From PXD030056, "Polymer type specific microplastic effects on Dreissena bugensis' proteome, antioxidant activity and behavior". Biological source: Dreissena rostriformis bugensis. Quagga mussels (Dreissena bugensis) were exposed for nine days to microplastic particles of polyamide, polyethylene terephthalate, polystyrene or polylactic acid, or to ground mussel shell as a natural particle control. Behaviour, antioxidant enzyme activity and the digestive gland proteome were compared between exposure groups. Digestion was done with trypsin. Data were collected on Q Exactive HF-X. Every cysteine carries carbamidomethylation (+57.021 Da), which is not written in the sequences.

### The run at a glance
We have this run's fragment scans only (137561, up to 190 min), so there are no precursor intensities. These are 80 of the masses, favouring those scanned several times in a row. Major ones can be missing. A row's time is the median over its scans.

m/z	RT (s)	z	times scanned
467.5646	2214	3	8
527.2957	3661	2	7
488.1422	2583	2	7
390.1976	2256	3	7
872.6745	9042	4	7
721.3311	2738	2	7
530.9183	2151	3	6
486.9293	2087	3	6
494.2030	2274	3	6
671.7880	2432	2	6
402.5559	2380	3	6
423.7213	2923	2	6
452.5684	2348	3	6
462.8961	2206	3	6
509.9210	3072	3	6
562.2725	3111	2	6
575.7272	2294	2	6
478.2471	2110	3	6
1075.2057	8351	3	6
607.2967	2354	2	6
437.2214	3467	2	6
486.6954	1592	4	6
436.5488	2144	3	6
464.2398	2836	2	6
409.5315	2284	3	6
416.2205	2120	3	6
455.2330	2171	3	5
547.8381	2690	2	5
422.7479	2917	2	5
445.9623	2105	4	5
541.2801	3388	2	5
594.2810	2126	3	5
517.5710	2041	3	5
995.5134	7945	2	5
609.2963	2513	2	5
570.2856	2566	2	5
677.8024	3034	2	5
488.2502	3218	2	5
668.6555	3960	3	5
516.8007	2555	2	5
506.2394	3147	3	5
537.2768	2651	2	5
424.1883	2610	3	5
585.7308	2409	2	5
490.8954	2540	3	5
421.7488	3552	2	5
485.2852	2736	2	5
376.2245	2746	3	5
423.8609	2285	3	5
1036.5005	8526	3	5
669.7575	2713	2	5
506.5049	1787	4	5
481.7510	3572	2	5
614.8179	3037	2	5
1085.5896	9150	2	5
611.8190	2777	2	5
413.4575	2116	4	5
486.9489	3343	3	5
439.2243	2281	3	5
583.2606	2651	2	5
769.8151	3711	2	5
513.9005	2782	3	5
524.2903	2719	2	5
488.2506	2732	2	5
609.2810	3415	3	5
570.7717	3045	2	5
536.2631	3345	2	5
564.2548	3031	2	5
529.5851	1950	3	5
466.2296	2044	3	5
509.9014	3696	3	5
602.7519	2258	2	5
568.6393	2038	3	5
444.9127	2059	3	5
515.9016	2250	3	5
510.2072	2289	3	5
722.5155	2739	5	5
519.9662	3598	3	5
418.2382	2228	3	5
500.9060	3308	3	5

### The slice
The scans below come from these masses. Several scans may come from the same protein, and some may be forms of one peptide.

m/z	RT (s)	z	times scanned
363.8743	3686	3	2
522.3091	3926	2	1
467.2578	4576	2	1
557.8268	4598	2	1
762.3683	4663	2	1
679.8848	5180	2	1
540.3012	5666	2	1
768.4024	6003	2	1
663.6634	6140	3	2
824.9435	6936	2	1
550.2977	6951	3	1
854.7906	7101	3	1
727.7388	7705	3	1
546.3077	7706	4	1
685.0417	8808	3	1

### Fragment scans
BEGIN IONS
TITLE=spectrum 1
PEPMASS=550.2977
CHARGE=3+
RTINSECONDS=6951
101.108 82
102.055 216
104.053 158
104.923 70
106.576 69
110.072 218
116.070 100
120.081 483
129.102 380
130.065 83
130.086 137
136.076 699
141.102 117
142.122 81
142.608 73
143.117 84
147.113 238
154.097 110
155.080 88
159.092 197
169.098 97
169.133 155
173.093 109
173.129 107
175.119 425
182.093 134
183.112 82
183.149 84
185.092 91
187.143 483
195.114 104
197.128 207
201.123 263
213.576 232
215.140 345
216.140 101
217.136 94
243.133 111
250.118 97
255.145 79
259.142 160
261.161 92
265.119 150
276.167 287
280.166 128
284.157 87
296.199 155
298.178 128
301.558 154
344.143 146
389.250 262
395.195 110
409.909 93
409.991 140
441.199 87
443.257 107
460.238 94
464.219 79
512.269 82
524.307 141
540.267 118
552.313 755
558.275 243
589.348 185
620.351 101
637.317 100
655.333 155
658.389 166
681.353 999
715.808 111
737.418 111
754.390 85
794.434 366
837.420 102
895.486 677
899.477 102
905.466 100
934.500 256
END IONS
Peaks accounted for: 102.06: immonium E; 136.08: immonium Y; 173.13: int(TV-CO); 175.12: y1; 183.11: int(TV-H2O); 187.14: a2; 197.13: b2-H2O; 201.12: int(TV); 215.14: b2; 243.13: int(IE); 259.14: y2-NH3; 276.17: y2; 296.20: b3-H2O; 344.14: int(VED); 389.25: y3; 441.20: int(VEDP); 443.26: b4; 540.27: b5-H2O; 552.31: y4; 558.28: b5; 637.32: b6-H2O; 655.33: b6; 681.35: y5; 754.39: b7; 794.43: y6; 837.42: b8-H2O; 895.49: y7
Possible identities:
1) LTVEDPVTIEYITR, 99%

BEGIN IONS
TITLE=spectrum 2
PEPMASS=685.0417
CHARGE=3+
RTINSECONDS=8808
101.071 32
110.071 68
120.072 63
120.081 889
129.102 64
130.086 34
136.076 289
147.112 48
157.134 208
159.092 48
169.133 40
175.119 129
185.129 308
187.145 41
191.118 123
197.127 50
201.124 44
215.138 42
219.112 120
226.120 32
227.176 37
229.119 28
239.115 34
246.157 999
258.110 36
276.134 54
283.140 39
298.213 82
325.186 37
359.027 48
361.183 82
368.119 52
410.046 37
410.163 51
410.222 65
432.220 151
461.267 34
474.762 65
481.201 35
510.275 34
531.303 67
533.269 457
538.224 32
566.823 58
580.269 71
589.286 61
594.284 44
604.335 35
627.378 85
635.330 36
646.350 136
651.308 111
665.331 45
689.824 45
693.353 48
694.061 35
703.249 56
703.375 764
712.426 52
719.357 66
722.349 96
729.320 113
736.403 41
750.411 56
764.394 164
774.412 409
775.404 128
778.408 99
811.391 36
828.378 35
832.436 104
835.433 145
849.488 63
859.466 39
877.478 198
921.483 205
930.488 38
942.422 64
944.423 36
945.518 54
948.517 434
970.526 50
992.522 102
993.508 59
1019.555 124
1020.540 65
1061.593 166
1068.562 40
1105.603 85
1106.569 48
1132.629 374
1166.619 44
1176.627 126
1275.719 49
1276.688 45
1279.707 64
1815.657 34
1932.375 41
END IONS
Peaks accounted for: 110.07: immonium H; 120.08: immonium F; 157.13: a2; 175.12: y1; 185.13: b2; 187.15: int(LT-CO); 191.12: int(AF-CO); 197.13: int(LT-H2O); 201.12: int(LD-CO); 215.14: int(LT); 219.11: int(AF); 227.18: int(LL); 229.12: int(LD); 246.16: y2; 258.11: int(ADA); 276.13: int(FAG); 298.21: b3; 361.18: y3; 368.12: int(DDH); 432.22: y4; 474.76: b9++; 481.20: int(LDDH); 531.30: b10++; 533.27: y5; 566.82: b11++; 646.35: y6; 703.38: y7; 750.41: a7; 764.39: y15++; 774.41: y8; 778.41: b7; 849.49: a8; 859.47: b8-H2O; 877.48: b8; 921.48: y9; 948.52: b9; 970.53: y19++; 992.52: y10; 1061.59: b10; 1105.60: y11; 1132.63: b11; 1176.63: y12; 1275.72: y13; 1279.71: b12
Possible identities:
1) IALLDDHVALAFAGLTADAR, 99%

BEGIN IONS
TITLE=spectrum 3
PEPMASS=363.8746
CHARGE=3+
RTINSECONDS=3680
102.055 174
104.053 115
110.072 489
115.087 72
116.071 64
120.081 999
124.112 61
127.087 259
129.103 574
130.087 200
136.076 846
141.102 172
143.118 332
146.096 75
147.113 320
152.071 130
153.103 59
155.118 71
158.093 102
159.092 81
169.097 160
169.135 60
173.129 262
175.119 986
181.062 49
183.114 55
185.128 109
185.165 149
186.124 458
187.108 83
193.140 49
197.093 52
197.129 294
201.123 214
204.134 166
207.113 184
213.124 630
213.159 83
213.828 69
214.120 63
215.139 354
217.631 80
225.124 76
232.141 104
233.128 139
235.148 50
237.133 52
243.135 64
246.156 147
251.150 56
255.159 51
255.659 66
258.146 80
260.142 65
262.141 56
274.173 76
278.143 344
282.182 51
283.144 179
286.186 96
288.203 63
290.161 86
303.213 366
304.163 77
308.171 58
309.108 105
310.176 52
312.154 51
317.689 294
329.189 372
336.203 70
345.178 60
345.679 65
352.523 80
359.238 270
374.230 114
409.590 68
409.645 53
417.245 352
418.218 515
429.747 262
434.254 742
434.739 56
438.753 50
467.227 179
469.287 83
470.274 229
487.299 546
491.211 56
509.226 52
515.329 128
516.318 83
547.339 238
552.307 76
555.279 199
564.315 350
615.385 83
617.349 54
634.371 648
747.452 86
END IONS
Peaks accounted for: 102.06: immonium E; 104.05: immonium M; 158.09: y1-NH3; 175.12: y1; 186.12: a2; 197.09: b2-NH3; 214.12: b2; 217.63: y3++; 274.17: y4++; 286.19: y2-NH3; 303.21: y2; 317.69: y5++; 374.23: y6++; 429.75: y7-H2O++; 434.25: y3; 438.75: y7++; 547.34: y4; 617.35: y5-NH3; 634.37: y5; 747.45: y6
Possible identities:
1) NVELSIMKR, 99%

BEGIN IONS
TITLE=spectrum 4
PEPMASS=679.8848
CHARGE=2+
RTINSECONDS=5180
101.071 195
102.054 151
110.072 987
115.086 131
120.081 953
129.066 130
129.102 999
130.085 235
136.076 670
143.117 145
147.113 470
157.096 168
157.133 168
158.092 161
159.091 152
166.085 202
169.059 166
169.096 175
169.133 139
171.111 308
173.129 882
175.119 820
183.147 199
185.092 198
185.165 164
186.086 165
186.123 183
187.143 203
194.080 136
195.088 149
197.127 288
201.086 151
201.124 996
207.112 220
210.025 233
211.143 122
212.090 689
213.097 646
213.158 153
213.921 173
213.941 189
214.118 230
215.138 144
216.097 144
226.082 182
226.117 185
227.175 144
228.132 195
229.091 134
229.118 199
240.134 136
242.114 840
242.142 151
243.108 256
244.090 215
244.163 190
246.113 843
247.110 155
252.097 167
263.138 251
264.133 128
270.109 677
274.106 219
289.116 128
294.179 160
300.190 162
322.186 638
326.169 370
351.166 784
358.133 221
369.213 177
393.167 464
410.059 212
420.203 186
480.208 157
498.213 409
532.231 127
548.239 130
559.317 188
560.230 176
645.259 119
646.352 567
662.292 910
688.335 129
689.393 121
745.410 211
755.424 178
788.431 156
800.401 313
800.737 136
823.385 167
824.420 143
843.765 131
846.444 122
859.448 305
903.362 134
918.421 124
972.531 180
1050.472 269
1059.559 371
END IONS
Peaks accounted for: 101.07: immonium Q; 129.10: y1-H2O; 130.09: y1-NH3; 147.11: y1; 173.13: a2; 201.12: b2; 300.19: b3; 369.21: b4-H2O; 559.32: y5; 646.35: y6; 745.41: y7; 859.45: y8; 972.53: y9; 1059.56: y10
Possible identities:
1) SLVSLNVSGNQLK, 99%

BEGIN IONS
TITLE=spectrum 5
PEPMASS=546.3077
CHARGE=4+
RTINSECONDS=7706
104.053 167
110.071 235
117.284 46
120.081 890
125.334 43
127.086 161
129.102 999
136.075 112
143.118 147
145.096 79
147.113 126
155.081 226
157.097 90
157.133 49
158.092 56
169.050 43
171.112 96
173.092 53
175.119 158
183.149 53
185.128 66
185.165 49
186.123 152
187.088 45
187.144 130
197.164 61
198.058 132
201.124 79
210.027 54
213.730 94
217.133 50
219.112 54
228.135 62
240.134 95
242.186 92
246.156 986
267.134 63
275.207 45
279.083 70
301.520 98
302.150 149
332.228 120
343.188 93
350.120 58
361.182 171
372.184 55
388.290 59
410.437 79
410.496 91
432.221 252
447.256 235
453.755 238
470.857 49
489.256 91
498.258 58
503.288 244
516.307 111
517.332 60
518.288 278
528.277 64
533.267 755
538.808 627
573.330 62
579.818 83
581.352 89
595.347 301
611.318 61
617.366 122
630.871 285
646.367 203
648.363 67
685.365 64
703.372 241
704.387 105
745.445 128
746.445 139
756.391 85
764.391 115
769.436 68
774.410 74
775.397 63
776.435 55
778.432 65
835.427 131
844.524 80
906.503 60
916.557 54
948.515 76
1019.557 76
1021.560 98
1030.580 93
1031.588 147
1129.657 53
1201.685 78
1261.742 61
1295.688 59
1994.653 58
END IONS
Peaks accounted for: 110.07: immonium H; 120.08: immonium F; 143.12: int(VA-CO); 145.10: int(TA-CO); 155.08: int(TA-H2O); 157.13: int(IA-CO); 158.09: y1-NH3; 171.11: int(VA); 173.09: int(TA); 175.12: y1; 185.13: int(IA); 219.11: int(AF); 242.19: b2; 246.16: y2; 267.13: y5++; 343.19: y7-H2O++; 361.18: y3; 432.22: y4; 453.76: b8++; 503.29: b9++; 533.27: y5; 538.81: b10++; 579.82: y12-H2O++; 595.35: b11++; 630.87: b12++; 685.37: y7-H2O; 703.37: y7; 756.39: y8-H2O; 764.39: y15++; 769.44: b7; 774.41: y8; 906.50: b8
Possible identities:
1) KIALLDDHVALAFAGLTADAR selected as M+1, 99%

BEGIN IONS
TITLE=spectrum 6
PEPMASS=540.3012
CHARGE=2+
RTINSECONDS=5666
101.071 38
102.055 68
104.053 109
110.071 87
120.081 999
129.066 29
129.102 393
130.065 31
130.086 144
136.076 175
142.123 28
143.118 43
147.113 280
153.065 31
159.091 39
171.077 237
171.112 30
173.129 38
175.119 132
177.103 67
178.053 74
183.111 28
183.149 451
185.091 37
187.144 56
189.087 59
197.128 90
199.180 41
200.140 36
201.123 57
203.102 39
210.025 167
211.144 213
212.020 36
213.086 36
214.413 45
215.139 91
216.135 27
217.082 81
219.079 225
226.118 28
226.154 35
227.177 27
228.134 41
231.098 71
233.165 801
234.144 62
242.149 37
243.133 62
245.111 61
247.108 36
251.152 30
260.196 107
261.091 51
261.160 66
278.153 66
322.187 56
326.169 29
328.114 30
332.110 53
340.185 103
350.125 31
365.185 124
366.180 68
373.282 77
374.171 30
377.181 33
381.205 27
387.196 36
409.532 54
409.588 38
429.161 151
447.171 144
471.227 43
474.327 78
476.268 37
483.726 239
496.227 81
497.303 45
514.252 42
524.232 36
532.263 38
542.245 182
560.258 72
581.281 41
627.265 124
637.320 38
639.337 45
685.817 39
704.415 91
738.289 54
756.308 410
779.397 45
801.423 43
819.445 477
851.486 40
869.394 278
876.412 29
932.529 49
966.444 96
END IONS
Peaks accounted for: no assignments
Possible identities: unassigned

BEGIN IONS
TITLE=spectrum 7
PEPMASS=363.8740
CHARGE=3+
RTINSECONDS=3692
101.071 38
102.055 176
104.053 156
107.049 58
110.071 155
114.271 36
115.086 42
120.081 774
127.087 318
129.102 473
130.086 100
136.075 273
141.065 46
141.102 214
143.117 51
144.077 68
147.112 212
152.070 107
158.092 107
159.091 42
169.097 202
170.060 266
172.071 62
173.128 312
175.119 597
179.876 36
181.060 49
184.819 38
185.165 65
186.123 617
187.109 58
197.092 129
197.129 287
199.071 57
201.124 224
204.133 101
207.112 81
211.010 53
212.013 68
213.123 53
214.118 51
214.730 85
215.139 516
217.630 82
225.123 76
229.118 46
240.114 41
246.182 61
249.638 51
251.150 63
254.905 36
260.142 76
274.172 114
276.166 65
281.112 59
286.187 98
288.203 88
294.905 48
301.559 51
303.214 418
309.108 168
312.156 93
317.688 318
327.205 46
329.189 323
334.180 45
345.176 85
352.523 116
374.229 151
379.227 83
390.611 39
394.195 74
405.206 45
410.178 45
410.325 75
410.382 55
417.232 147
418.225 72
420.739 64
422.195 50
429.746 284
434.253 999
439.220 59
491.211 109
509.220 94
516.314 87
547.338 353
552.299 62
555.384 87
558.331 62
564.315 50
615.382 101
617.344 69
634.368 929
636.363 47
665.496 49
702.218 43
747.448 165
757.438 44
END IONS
The same precursor as scan 3 and at about the same time. Recurring here: scan 3's y3, y3++, y4, y4++, y5, y5++, y6 and y6++.
Peaks accounted for: 102.06: immonium E; 104.05: immonium M; 158.09: y1-NH3; 175.12: y1; 186.12: a2; 197.09: b2-NH3; 214.12: b2; 217.63: y3++; 274.17: y4++; 286.19: y2-NH3; 303.21: y2; 317.69: y5++; 374.23: y6++; 429.75: y7-H2O++; 434.25: y3; 439.22: b4-NH3; 547.34: y4; 617.34: y5-NH3; 634.37: y5; 747.45: y6
Possible identities:
1) NVELSIMKR, 99%

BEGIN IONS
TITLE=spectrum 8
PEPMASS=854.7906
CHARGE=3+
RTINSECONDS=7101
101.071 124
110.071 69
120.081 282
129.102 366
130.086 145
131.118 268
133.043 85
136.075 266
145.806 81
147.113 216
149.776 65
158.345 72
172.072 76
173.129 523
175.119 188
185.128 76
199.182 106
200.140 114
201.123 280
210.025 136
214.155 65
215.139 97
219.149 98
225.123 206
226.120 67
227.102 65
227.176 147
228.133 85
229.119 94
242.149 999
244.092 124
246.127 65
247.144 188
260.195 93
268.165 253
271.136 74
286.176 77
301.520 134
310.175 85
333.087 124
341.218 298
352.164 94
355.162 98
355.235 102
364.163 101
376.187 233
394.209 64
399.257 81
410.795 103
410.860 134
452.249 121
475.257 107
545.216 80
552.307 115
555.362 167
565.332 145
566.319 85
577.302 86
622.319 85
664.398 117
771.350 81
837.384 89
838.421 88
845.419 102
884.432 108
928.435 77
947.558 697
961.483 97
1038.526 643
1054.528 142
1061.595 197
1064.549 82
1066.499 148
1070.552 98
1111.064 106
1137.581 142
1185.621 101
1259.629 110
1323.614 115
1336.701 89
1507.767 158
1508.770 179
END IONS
Peaks accounted for: 101.07: immonium Q; 120.08: immonium F; 129.10: y1-H2O; 130.09: y1-NH3; 136.08: immonium Y; 147.11: y1; 214.16: a2; 225.12: b2-NH3; 242.15: b2; 260.20: y2; 341.22: b3; 399.26: int(VLSV); 552.31: y4; 961.48: y16++; 1038.53: y8; 1054.53: y18++; 1111.06: y19++; 1137.58: y9
Possible identities:
1) LQVLSVGNNEIEKVPNQFYELK selected as M+1, 90%

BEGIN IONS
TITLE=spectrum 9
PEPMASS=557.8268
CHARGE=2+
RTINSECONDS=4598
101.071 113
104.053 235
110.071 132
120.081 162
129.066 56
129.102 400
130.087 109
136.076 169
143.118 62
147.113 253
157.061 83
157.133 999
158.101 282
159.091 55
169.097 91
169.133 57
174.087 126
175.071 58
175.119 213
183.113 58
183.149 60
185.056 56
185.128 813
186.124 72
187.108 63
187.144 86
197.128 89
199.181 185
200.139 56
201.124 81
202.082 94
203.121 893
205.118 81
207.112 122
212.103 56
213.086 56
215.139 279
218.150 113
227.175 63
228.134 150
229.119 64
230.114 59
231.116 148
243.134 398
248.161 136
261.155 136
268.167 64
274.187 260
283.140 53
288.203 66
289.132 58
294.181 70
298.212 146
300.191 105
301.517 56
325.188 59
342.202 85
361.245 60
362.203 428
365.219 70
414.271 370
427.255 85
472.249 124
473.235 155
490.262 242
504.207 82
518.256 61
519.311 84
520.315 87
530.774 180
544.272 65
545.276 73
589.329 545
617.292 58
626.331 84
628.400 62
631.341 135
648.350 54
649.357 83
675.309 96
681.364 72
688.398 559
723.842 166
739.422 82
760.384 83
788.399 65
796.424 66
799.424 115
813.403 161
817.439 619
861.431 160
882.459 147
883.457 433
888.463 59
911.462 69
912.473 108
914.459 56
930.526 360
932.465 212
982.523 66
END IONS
Peaks accounted for: 101.07: immonium Q; 129.10: y1-H2O; 130.09: y1-NH3; 147.11: y1; 157.13: a2; 185.13: b2; 186.12: y2-H2O; 187.11: y2-NH3; 261.16: y3; 298.21: b3; 342.20: int(LEV); 362.20: y4; 427.26: b4; 472.25: y5-H2O; 473.24: y5-NH3; 490.26: y5; 589.33: y6; 688.40: y7; 799.42: y8-H2O; 817.44: y8; 930.53: y9
Possible identities:
1) ALLEVVQTGGK, 99%
Further peaks fit a co-eluting peptide: CKITDGLQQTIPVAK, 3+, precursor 557.97. Ions: 218.15: y2; 289.13: b2; 414.27: y4; 628.40: y6; 675.31: b6; 788.40: b7

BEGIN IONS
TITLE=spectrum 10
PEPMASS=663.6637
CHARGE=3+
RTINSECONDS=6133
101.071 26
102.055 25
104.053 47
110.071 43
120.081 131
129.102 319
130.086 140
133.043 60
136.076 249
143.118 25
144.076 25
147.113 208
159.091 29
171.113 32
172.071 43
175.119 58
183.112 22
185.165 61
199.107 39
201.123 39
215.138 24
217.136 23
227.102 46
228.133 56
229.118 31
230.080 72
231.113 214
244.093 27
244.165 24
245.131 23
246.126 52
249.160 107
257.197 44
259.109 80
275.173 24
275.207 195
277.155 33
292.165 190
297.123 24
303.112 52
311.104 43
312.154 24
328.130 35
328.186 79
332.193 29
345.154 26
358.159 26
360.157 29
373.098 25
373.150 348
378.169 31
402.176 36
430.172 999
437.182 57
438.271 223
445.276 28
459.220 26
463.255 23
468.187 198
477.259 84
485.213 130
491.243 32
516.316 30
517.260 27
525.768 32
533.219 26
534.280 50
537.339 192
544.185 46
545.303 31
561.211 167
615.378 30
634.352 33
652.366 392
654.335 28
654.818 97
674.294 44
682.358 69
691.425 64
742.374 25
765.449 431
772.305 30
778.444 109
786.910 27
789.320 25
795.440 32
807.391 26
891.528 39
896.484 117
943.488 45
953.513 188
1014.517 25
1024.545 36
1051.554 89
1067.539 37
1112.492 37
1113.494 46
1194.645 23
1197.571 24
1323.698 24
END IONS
Peaks accounted for: 101.07: immonium Q; 102.06: immonium E; 110.07: immonium H; 120.08: immonium F; 133.04: immonium C(cam); 175.12: y1; 228.13: b2; 545.30: y4; 682.36: y5; 742.37: y12++; 795.44: y6; 807.39: y13-NH3++; 1024.55: y8; 1194.65: y10; 1323.70: y11
Possible identities:
1) LNEFCEGLTQLHQLER selected as M+2, 75%
2) LN[Deamidated]EFCEGLTQLHQLER selected as M+1, 5%
Either deamidation, or the instrument picked a heavier isotope.

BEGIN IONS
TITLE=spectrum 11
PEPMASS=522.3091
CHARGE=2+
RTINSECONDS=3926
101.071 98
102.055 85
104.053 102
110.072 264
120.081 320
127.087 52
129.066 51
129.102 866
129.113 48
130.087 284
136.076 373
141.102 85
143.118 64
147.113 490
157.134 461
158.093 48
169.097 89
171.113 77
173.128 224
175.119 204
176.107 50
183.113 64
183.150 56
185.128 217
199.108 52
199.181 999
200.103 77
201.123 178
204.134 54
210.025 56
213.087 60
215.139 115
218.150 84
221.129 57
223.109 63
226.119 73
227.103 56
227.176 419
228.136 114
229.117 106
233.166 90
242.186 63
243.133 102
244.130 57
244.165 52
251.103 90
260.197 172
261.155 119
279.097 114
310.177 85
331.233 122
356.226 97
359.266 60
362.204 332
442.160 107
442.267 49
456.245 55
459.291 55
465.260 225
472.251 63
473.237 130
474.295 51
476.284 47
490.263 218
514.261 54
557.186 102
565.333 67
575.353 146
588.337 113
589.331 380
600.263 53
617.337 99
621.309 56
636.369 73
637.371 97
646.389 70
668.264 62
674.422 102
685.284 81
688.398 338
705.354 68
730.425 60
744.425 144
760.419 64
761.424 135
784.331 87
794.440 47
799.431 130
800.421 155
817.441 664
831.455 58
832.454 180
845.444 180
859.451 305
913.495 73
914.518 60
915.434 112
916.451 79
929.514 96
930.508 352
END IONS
Relative to scan 9, this peptide measures about 71.04 Da lighter. Recurring here: scan 9's y1, y3, y4, y5, y6, y7 and y8. Shifted by that mass: that scan's b3 to 227.18 (b2 here).
Peaks accounted for: 101.07: immonium Q; 102.06: immonium E; 129.10: y1-H2O; 130.09: y1-NH3; 147.11: y1; 199.18: a2; 204.13: y2; 227.18: b2; 244.13: y3-NH3; 261.16: y3; 362.20: y4; 456.25: int(EVVQ); 472.25: y5-H2O; 473.24: y5-NH3; 490.26: y5; 589.33: y6; 688.40: y7; 799.43: y8-H2O; 800.42: y8-NH3; 817.44: y8; 913.50: y9-NH3
Possible identities:
1) LLEVVQTGGK, 99%

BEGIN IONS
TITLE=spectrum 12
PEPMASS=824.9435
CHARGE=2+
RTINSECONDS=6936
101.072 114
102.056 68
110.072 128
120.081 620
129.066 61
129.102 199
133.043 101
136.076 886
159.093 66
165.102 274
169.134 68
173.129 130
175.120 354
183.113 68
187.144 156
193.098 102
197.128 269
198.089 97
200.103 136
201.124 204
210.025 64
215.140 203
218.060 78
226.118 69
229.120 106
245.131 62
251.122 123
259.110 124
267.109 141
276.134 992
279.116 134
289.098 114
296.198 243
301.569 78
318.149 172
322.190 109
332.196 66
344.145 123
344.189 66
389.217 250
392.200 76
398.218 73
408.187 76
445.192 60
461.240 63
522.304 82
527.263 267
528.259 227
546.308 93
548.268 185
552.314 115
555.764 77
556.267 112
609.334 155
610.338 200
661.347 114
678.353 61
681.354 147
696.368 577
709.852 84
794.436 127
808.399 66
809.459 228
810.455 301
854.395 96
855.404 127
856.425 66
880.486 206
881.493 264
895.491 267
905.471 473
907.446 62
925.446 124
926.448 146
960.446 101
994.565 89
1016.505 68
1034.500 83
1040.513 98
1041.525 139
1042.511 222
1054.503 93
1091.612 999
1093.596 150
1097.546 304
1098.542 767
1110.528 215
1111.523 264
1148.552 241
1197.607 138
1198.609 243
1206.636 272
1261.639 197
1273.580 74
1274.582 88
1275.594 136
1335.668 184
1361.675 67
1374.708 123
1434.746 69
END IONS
Same neutral mass as scan 1, at another charge and at about the same time. Shared peaks include scan 1's b2, y1, y4, y5, y6 and y7.
Peaks accounted for: 102.06: immonium E; 136.08: immonium Y; 175.12: y1; 187.14: a2; 197.13: b2-H2O; 215.14: b2; 296.20: b3-H2O; 344.15: int(VED); 445.19: int(TVED); 546.31: y9++; 552.31: y4; 681.35: y5; 794.44: y6; 895.49: y7; 994.57: y8; 1091.61: y9; 1206.64: y10; 1335.67: y11; 1434.75: y12
Possible identities:
1) LTVEDPVTIEYITR, 99%
Further peaks fit a co-eluting peptide: FLHEPTEAQGYVGCALSSTVFR, 3+, precursor 823.73. Ions: 322.19: y2; 398.22: b3; 522.30: y4; 527.26: b4; 609.33: y5; 696.37: y6; 880.49: y8; 925.45: b8; 1040.51: y9; 1097.55: y10; 1110.53: b10; 1273.58: b11

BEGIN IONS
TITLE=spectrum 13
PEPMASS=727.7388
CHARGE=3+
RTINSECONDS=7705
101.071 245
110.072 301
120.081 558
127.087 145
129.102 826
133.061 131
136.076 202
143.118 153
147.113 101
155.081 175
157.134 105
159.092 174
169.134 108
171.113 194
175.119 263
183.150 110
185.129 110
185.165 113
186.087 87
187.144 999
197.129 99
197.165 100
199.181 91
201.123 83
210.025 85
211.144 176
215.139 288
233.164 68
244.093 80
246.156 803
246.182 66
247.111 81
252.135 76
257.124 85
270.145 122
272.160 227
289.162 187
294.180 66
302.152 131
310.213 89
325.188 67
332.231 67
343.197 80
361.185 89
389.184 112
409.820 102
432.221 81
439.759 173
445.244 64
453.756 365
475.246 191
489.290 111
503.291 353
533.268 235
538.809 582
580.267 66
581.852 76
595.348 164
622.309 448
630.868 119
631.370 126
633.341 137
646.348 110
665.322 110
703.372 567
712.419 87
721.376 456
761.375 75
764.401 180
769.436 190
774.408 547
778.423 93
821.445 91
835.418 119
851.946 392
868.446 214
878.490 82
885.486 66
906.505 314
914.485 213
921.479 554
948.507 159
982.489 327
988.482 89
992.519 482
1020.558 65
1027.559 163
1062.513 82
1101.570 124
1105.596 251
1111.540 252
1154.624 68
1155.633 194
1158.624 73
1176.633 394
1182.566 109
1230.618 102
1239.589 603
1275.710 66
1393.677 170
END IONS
Relative to scan 2, this peptide measures about 128.09 Da heavier. Recurring here: scan 2's y7, y8, y9, y10, y11, y12, y13 and y15++. Shifted by that mass, divided by the ion's charge: that scan's b7 to 906.51 (b8 here), b9++ to 538.81 (b10++ here), b10++ to 595.35 (b11++ here), b11++ to 630.87 (b12++ here).
Peaks accounted for: 110.07: immonium H; 120.08: immonium F; 175.12: y1; 246.16: y2; 272.16: int(GLT); 343.20: int(AGLT); 361.19: y3; 432.22: y4; 445.24: b8-NH3++; 453.76: b8++; 503.29: b9++; 533.27: y5; 538.81: b10++; 595.35: b11++; 630.87: b12++; 631.37: b12++ isotope; 646.35: y6; 703.37: y7; 764.40: y15++; 769.44: b7; 774.41: y8; 906.51: b8; 921.48: y9; 992.52: y10; 1105.60: y11; 1158.62: y12-H2O; 1176.63: y12; 1275.71: y13
Possible identities:
1) KIALLDDHVALAFAGLTADAR, 99%

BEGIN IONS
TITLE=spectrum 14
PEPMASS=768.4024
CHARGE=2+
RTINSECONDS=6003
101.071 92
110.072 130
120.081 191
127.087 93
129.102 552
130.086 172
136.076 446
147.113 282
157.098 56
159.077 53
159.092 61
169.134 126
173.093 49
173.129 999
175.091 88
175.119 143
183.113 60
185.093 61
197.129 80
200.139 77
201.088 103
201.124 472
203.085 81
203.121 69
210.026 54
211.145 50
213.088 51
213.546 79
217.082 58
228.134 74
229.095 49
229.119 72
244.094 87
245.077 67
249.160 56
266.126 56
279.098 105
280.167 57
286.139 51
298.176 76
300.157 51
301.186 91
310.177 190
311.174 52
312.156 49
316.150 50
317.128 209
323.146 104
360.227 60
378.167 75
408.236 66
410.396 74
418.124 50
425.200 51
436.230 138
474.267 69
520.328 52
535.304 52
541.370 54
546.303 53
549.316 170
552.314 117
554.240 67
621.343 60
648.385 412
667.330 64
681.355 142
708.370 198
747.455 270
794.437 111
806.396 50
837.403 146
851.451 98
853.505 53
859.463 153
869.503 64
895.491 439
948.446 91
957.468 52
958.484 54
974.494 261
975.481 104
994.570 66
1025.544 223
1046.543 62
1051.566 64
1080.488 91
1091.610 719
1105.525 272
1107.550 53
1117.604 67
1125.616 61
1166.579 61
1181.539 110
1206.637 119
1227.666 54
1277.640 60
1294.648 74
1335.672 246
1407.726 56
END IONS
Against scan 1, the neutral mass is about 113.08 Da lighter. The peaks in common include scan 1's y1, y4, y5, y6 and y7.
Peaks accounted for: 136.08: immonium Y; 173.13: a2; 175.12: y1; 183.11: b2-H2O; 201.12: b2; 280.17: int(PVT-H2O); 298.18: int(PVT); 312.16: b3-H2O; 546.30: y9++; 552.31: y4; 681.36: y5; 794.44: y6; 895.49: y7; 994.57: y8; 1091.61: y9; 1206.64: y10; 1335.67: y11
Possible identities:
1) TVEDPVTIEYITR, 99%

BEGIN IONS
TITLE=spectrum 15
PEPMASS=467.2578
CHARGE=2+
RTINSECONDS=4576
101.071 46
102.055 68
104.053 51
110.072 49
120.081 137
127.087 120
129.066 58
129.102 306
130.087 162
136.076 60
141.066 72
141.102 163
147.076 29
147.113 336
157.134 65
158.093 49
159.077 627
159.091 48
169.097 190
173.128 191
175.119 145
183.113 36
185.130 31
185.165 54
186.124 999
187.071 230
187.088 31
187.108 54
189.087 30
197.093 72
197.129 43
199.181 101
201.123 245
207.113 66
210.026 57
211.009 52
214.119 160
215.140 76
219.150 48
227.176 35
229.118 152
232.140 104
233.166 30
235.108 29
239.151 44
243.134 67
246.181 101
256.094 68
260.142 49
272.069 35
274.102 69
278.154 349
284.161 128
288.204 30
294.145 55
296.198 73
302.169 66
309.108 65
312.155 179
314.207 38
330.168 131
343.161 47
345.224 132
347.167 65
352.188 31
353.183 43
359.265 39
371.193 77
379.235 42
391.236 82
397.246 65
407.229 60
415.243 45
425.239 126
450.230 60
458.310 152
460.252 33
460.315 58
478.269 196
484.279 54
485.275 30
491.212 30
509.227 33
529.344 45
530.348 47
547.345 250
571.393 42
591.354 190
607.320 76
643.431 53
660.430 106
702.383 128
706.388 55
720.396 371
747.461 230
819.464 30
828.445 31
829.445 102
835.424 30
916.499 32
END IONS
Compared with scan 7, the neutral mass is about 156.10 Da lighter. Recurring here: that scan's b2. Shifted by that mass: scan 7's y2 to 147.11 (y1 here), y3 to 278.15 (y2 here), y4 to 391.24 (y3 here), y5 to 478.27 (y4 here), y6 to 591.35 (y5 here).
Peaks accounted for: 102.06: immonium E; 104.05: immonium M; 129.10: y1-H2O; 130.09: y1-NH3; 147.11: y1; 186.12: a2; 197.09: b2-NH3; 214.12: b2; 260.14: y2-H2O; 278.15: y2; 296.20: int(LSI-H2O); 312.16: int(ELS-H2O); 314.21: int(LSI); 330.17: int(ELS); 343.16: b3; 352.19: y6-NH3++; 391.24: y3; 478.27: y4; 591.35: y5; 702.38: y6-H2O; 720.40: y6; 819.46: y7
Possible identities:
1) NVELSIMK, 99%

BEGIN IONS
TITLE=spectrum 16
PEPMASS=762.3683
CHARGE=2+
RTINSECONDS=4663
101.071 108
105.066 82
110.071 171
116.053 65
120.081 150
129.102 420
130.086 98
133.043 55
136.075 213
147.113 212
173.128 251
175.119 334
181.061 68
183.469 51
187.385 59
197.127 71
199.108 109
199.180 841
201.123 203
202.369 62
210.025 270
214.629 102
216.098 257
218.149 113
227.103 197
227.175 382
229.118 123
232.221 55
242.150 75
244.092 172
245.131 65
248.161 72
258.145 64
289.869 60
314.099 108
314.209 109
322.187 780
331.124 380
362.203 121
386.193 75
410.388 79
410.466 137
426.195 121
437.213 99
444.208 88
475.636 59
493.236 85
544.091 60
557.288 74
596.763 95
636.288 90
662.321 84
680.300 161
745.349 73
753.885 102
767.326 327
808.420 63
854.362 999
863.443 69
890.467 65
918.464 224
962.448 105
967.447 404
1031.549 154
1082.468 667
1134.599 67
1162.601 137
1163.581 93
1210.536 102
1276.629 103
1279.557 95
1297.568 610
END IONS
Peaks accounted for: 101.07: immonium Q; 120.08: immonium F; 173.13: int(LS-CO); 175.12: y1; 199.18: a2; 201.12: int(LS); 216.10: int(SQ); 227.18: b2; 229.12: int(DI); 244.09: int(QD); 314.21: b3; 322.19: y2; 331.12: int(SQD); 437.21: y3; 444.21: int(LSQD); 557.29: b5; 596.76: y10-H2O++; 680.30: y5; 767.33: y6; 854.36: y7; 967.45: y8; 1082.47: y9; 1210.54: y10; 1279.56: y11-H2O; 1297.57: y11
Possible identities:
1) ILSQDISSNEDFR, 99%

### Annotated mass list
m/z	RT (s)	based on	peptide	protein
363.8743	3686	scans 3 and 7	NVELSIMKR	Proteasome subunit alpha type (A0A9D3Z5F4)
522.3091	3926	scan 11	LLEVVQTGGK	Proteasome subunit alpha type (A0A9D3Z5F4)
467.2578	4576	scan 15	NVELSIMK	Proteasome subunit alpha type (A0A9D3Z5F4)
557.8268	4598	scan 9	ALLEVVQTGGK	Proteasome subunit alpha type (A0A9D3Z5F4)
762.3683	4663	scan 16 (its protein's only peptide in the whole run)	ILSQDISSNEDFR	Glutaminyl-peptide cyclotransferase (A0A9D4LCL6) (rests on one peptide)
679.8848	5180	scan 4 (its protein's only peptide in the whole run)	SLVSLNVSGNQLK	Disease resistance R13L4/SHOC-2-like LRR domain-containing protein (A0A9D4FR90) (rests on one peptide)
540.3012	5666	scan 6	unknown	-
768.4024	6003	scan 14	TVEDPVTIEYITR	Proteasome subunit alpha type (A0A9D3Z5F4)
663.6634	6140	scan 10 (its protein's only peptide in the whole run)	LNEFCEGLTQLHQLER selected as M+2 (uncertain)	Disease resistance R13L4/SHOC-2-like LRR domain-containing protein (A0A9D4FR90) (rests on one peptide)
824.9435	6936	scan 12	LTVEDPVTIEYITR	Proteasome subunit alpha type (A0A9D3Z5F4)
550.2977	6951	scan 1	LTVEDPVTIEYITR	Proteasome subunit alpha type (A0A9D3Z5F4)
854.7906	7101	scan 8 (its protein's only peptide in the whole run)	LQVLSVGNNEIEKVPNQFYELK selected as M+1	Disease resistance R13L4/SHOC-2-like LRR domain-containing protein (A0A9D4FR90) (rests on one peptide)
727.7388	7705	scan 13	KIALLDDHVALAFAGLTADAR	Proteasome subunit alpha type (A0A9D3Z5F4)
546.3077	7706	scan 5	KIALLDDHVALAFAGLTADAR selected as M+1	Proteasome subunit alpha type (A0A9D3Z5F4)
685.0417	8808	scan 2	IALLDDHVALAFAGLTADAR	Proteasome subunit alpha type (A0A9D3Z5F4)

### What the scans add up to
- Scans 1, 2, 3, 5, 7, 9, 11, 12, 13, 14 and 15: 8 peptides of Proteasome subunit alpha type (DPMN_070505, A0A9D3Z5F4, Dreissena polymorpha). These scans cover residues 63-83, 98-111 and 194-213 of its 250 residues.
- Scans 4, 8 and 10: 3 peptides of Disease resistance R13L4/SHOC-2-like LRR domain-containing protein (DPMN_155902, A0A9D4FR90, Dreissena polymorpha). These scans cover residues 292-313, 359-371 and 583-598 of its 772 residues.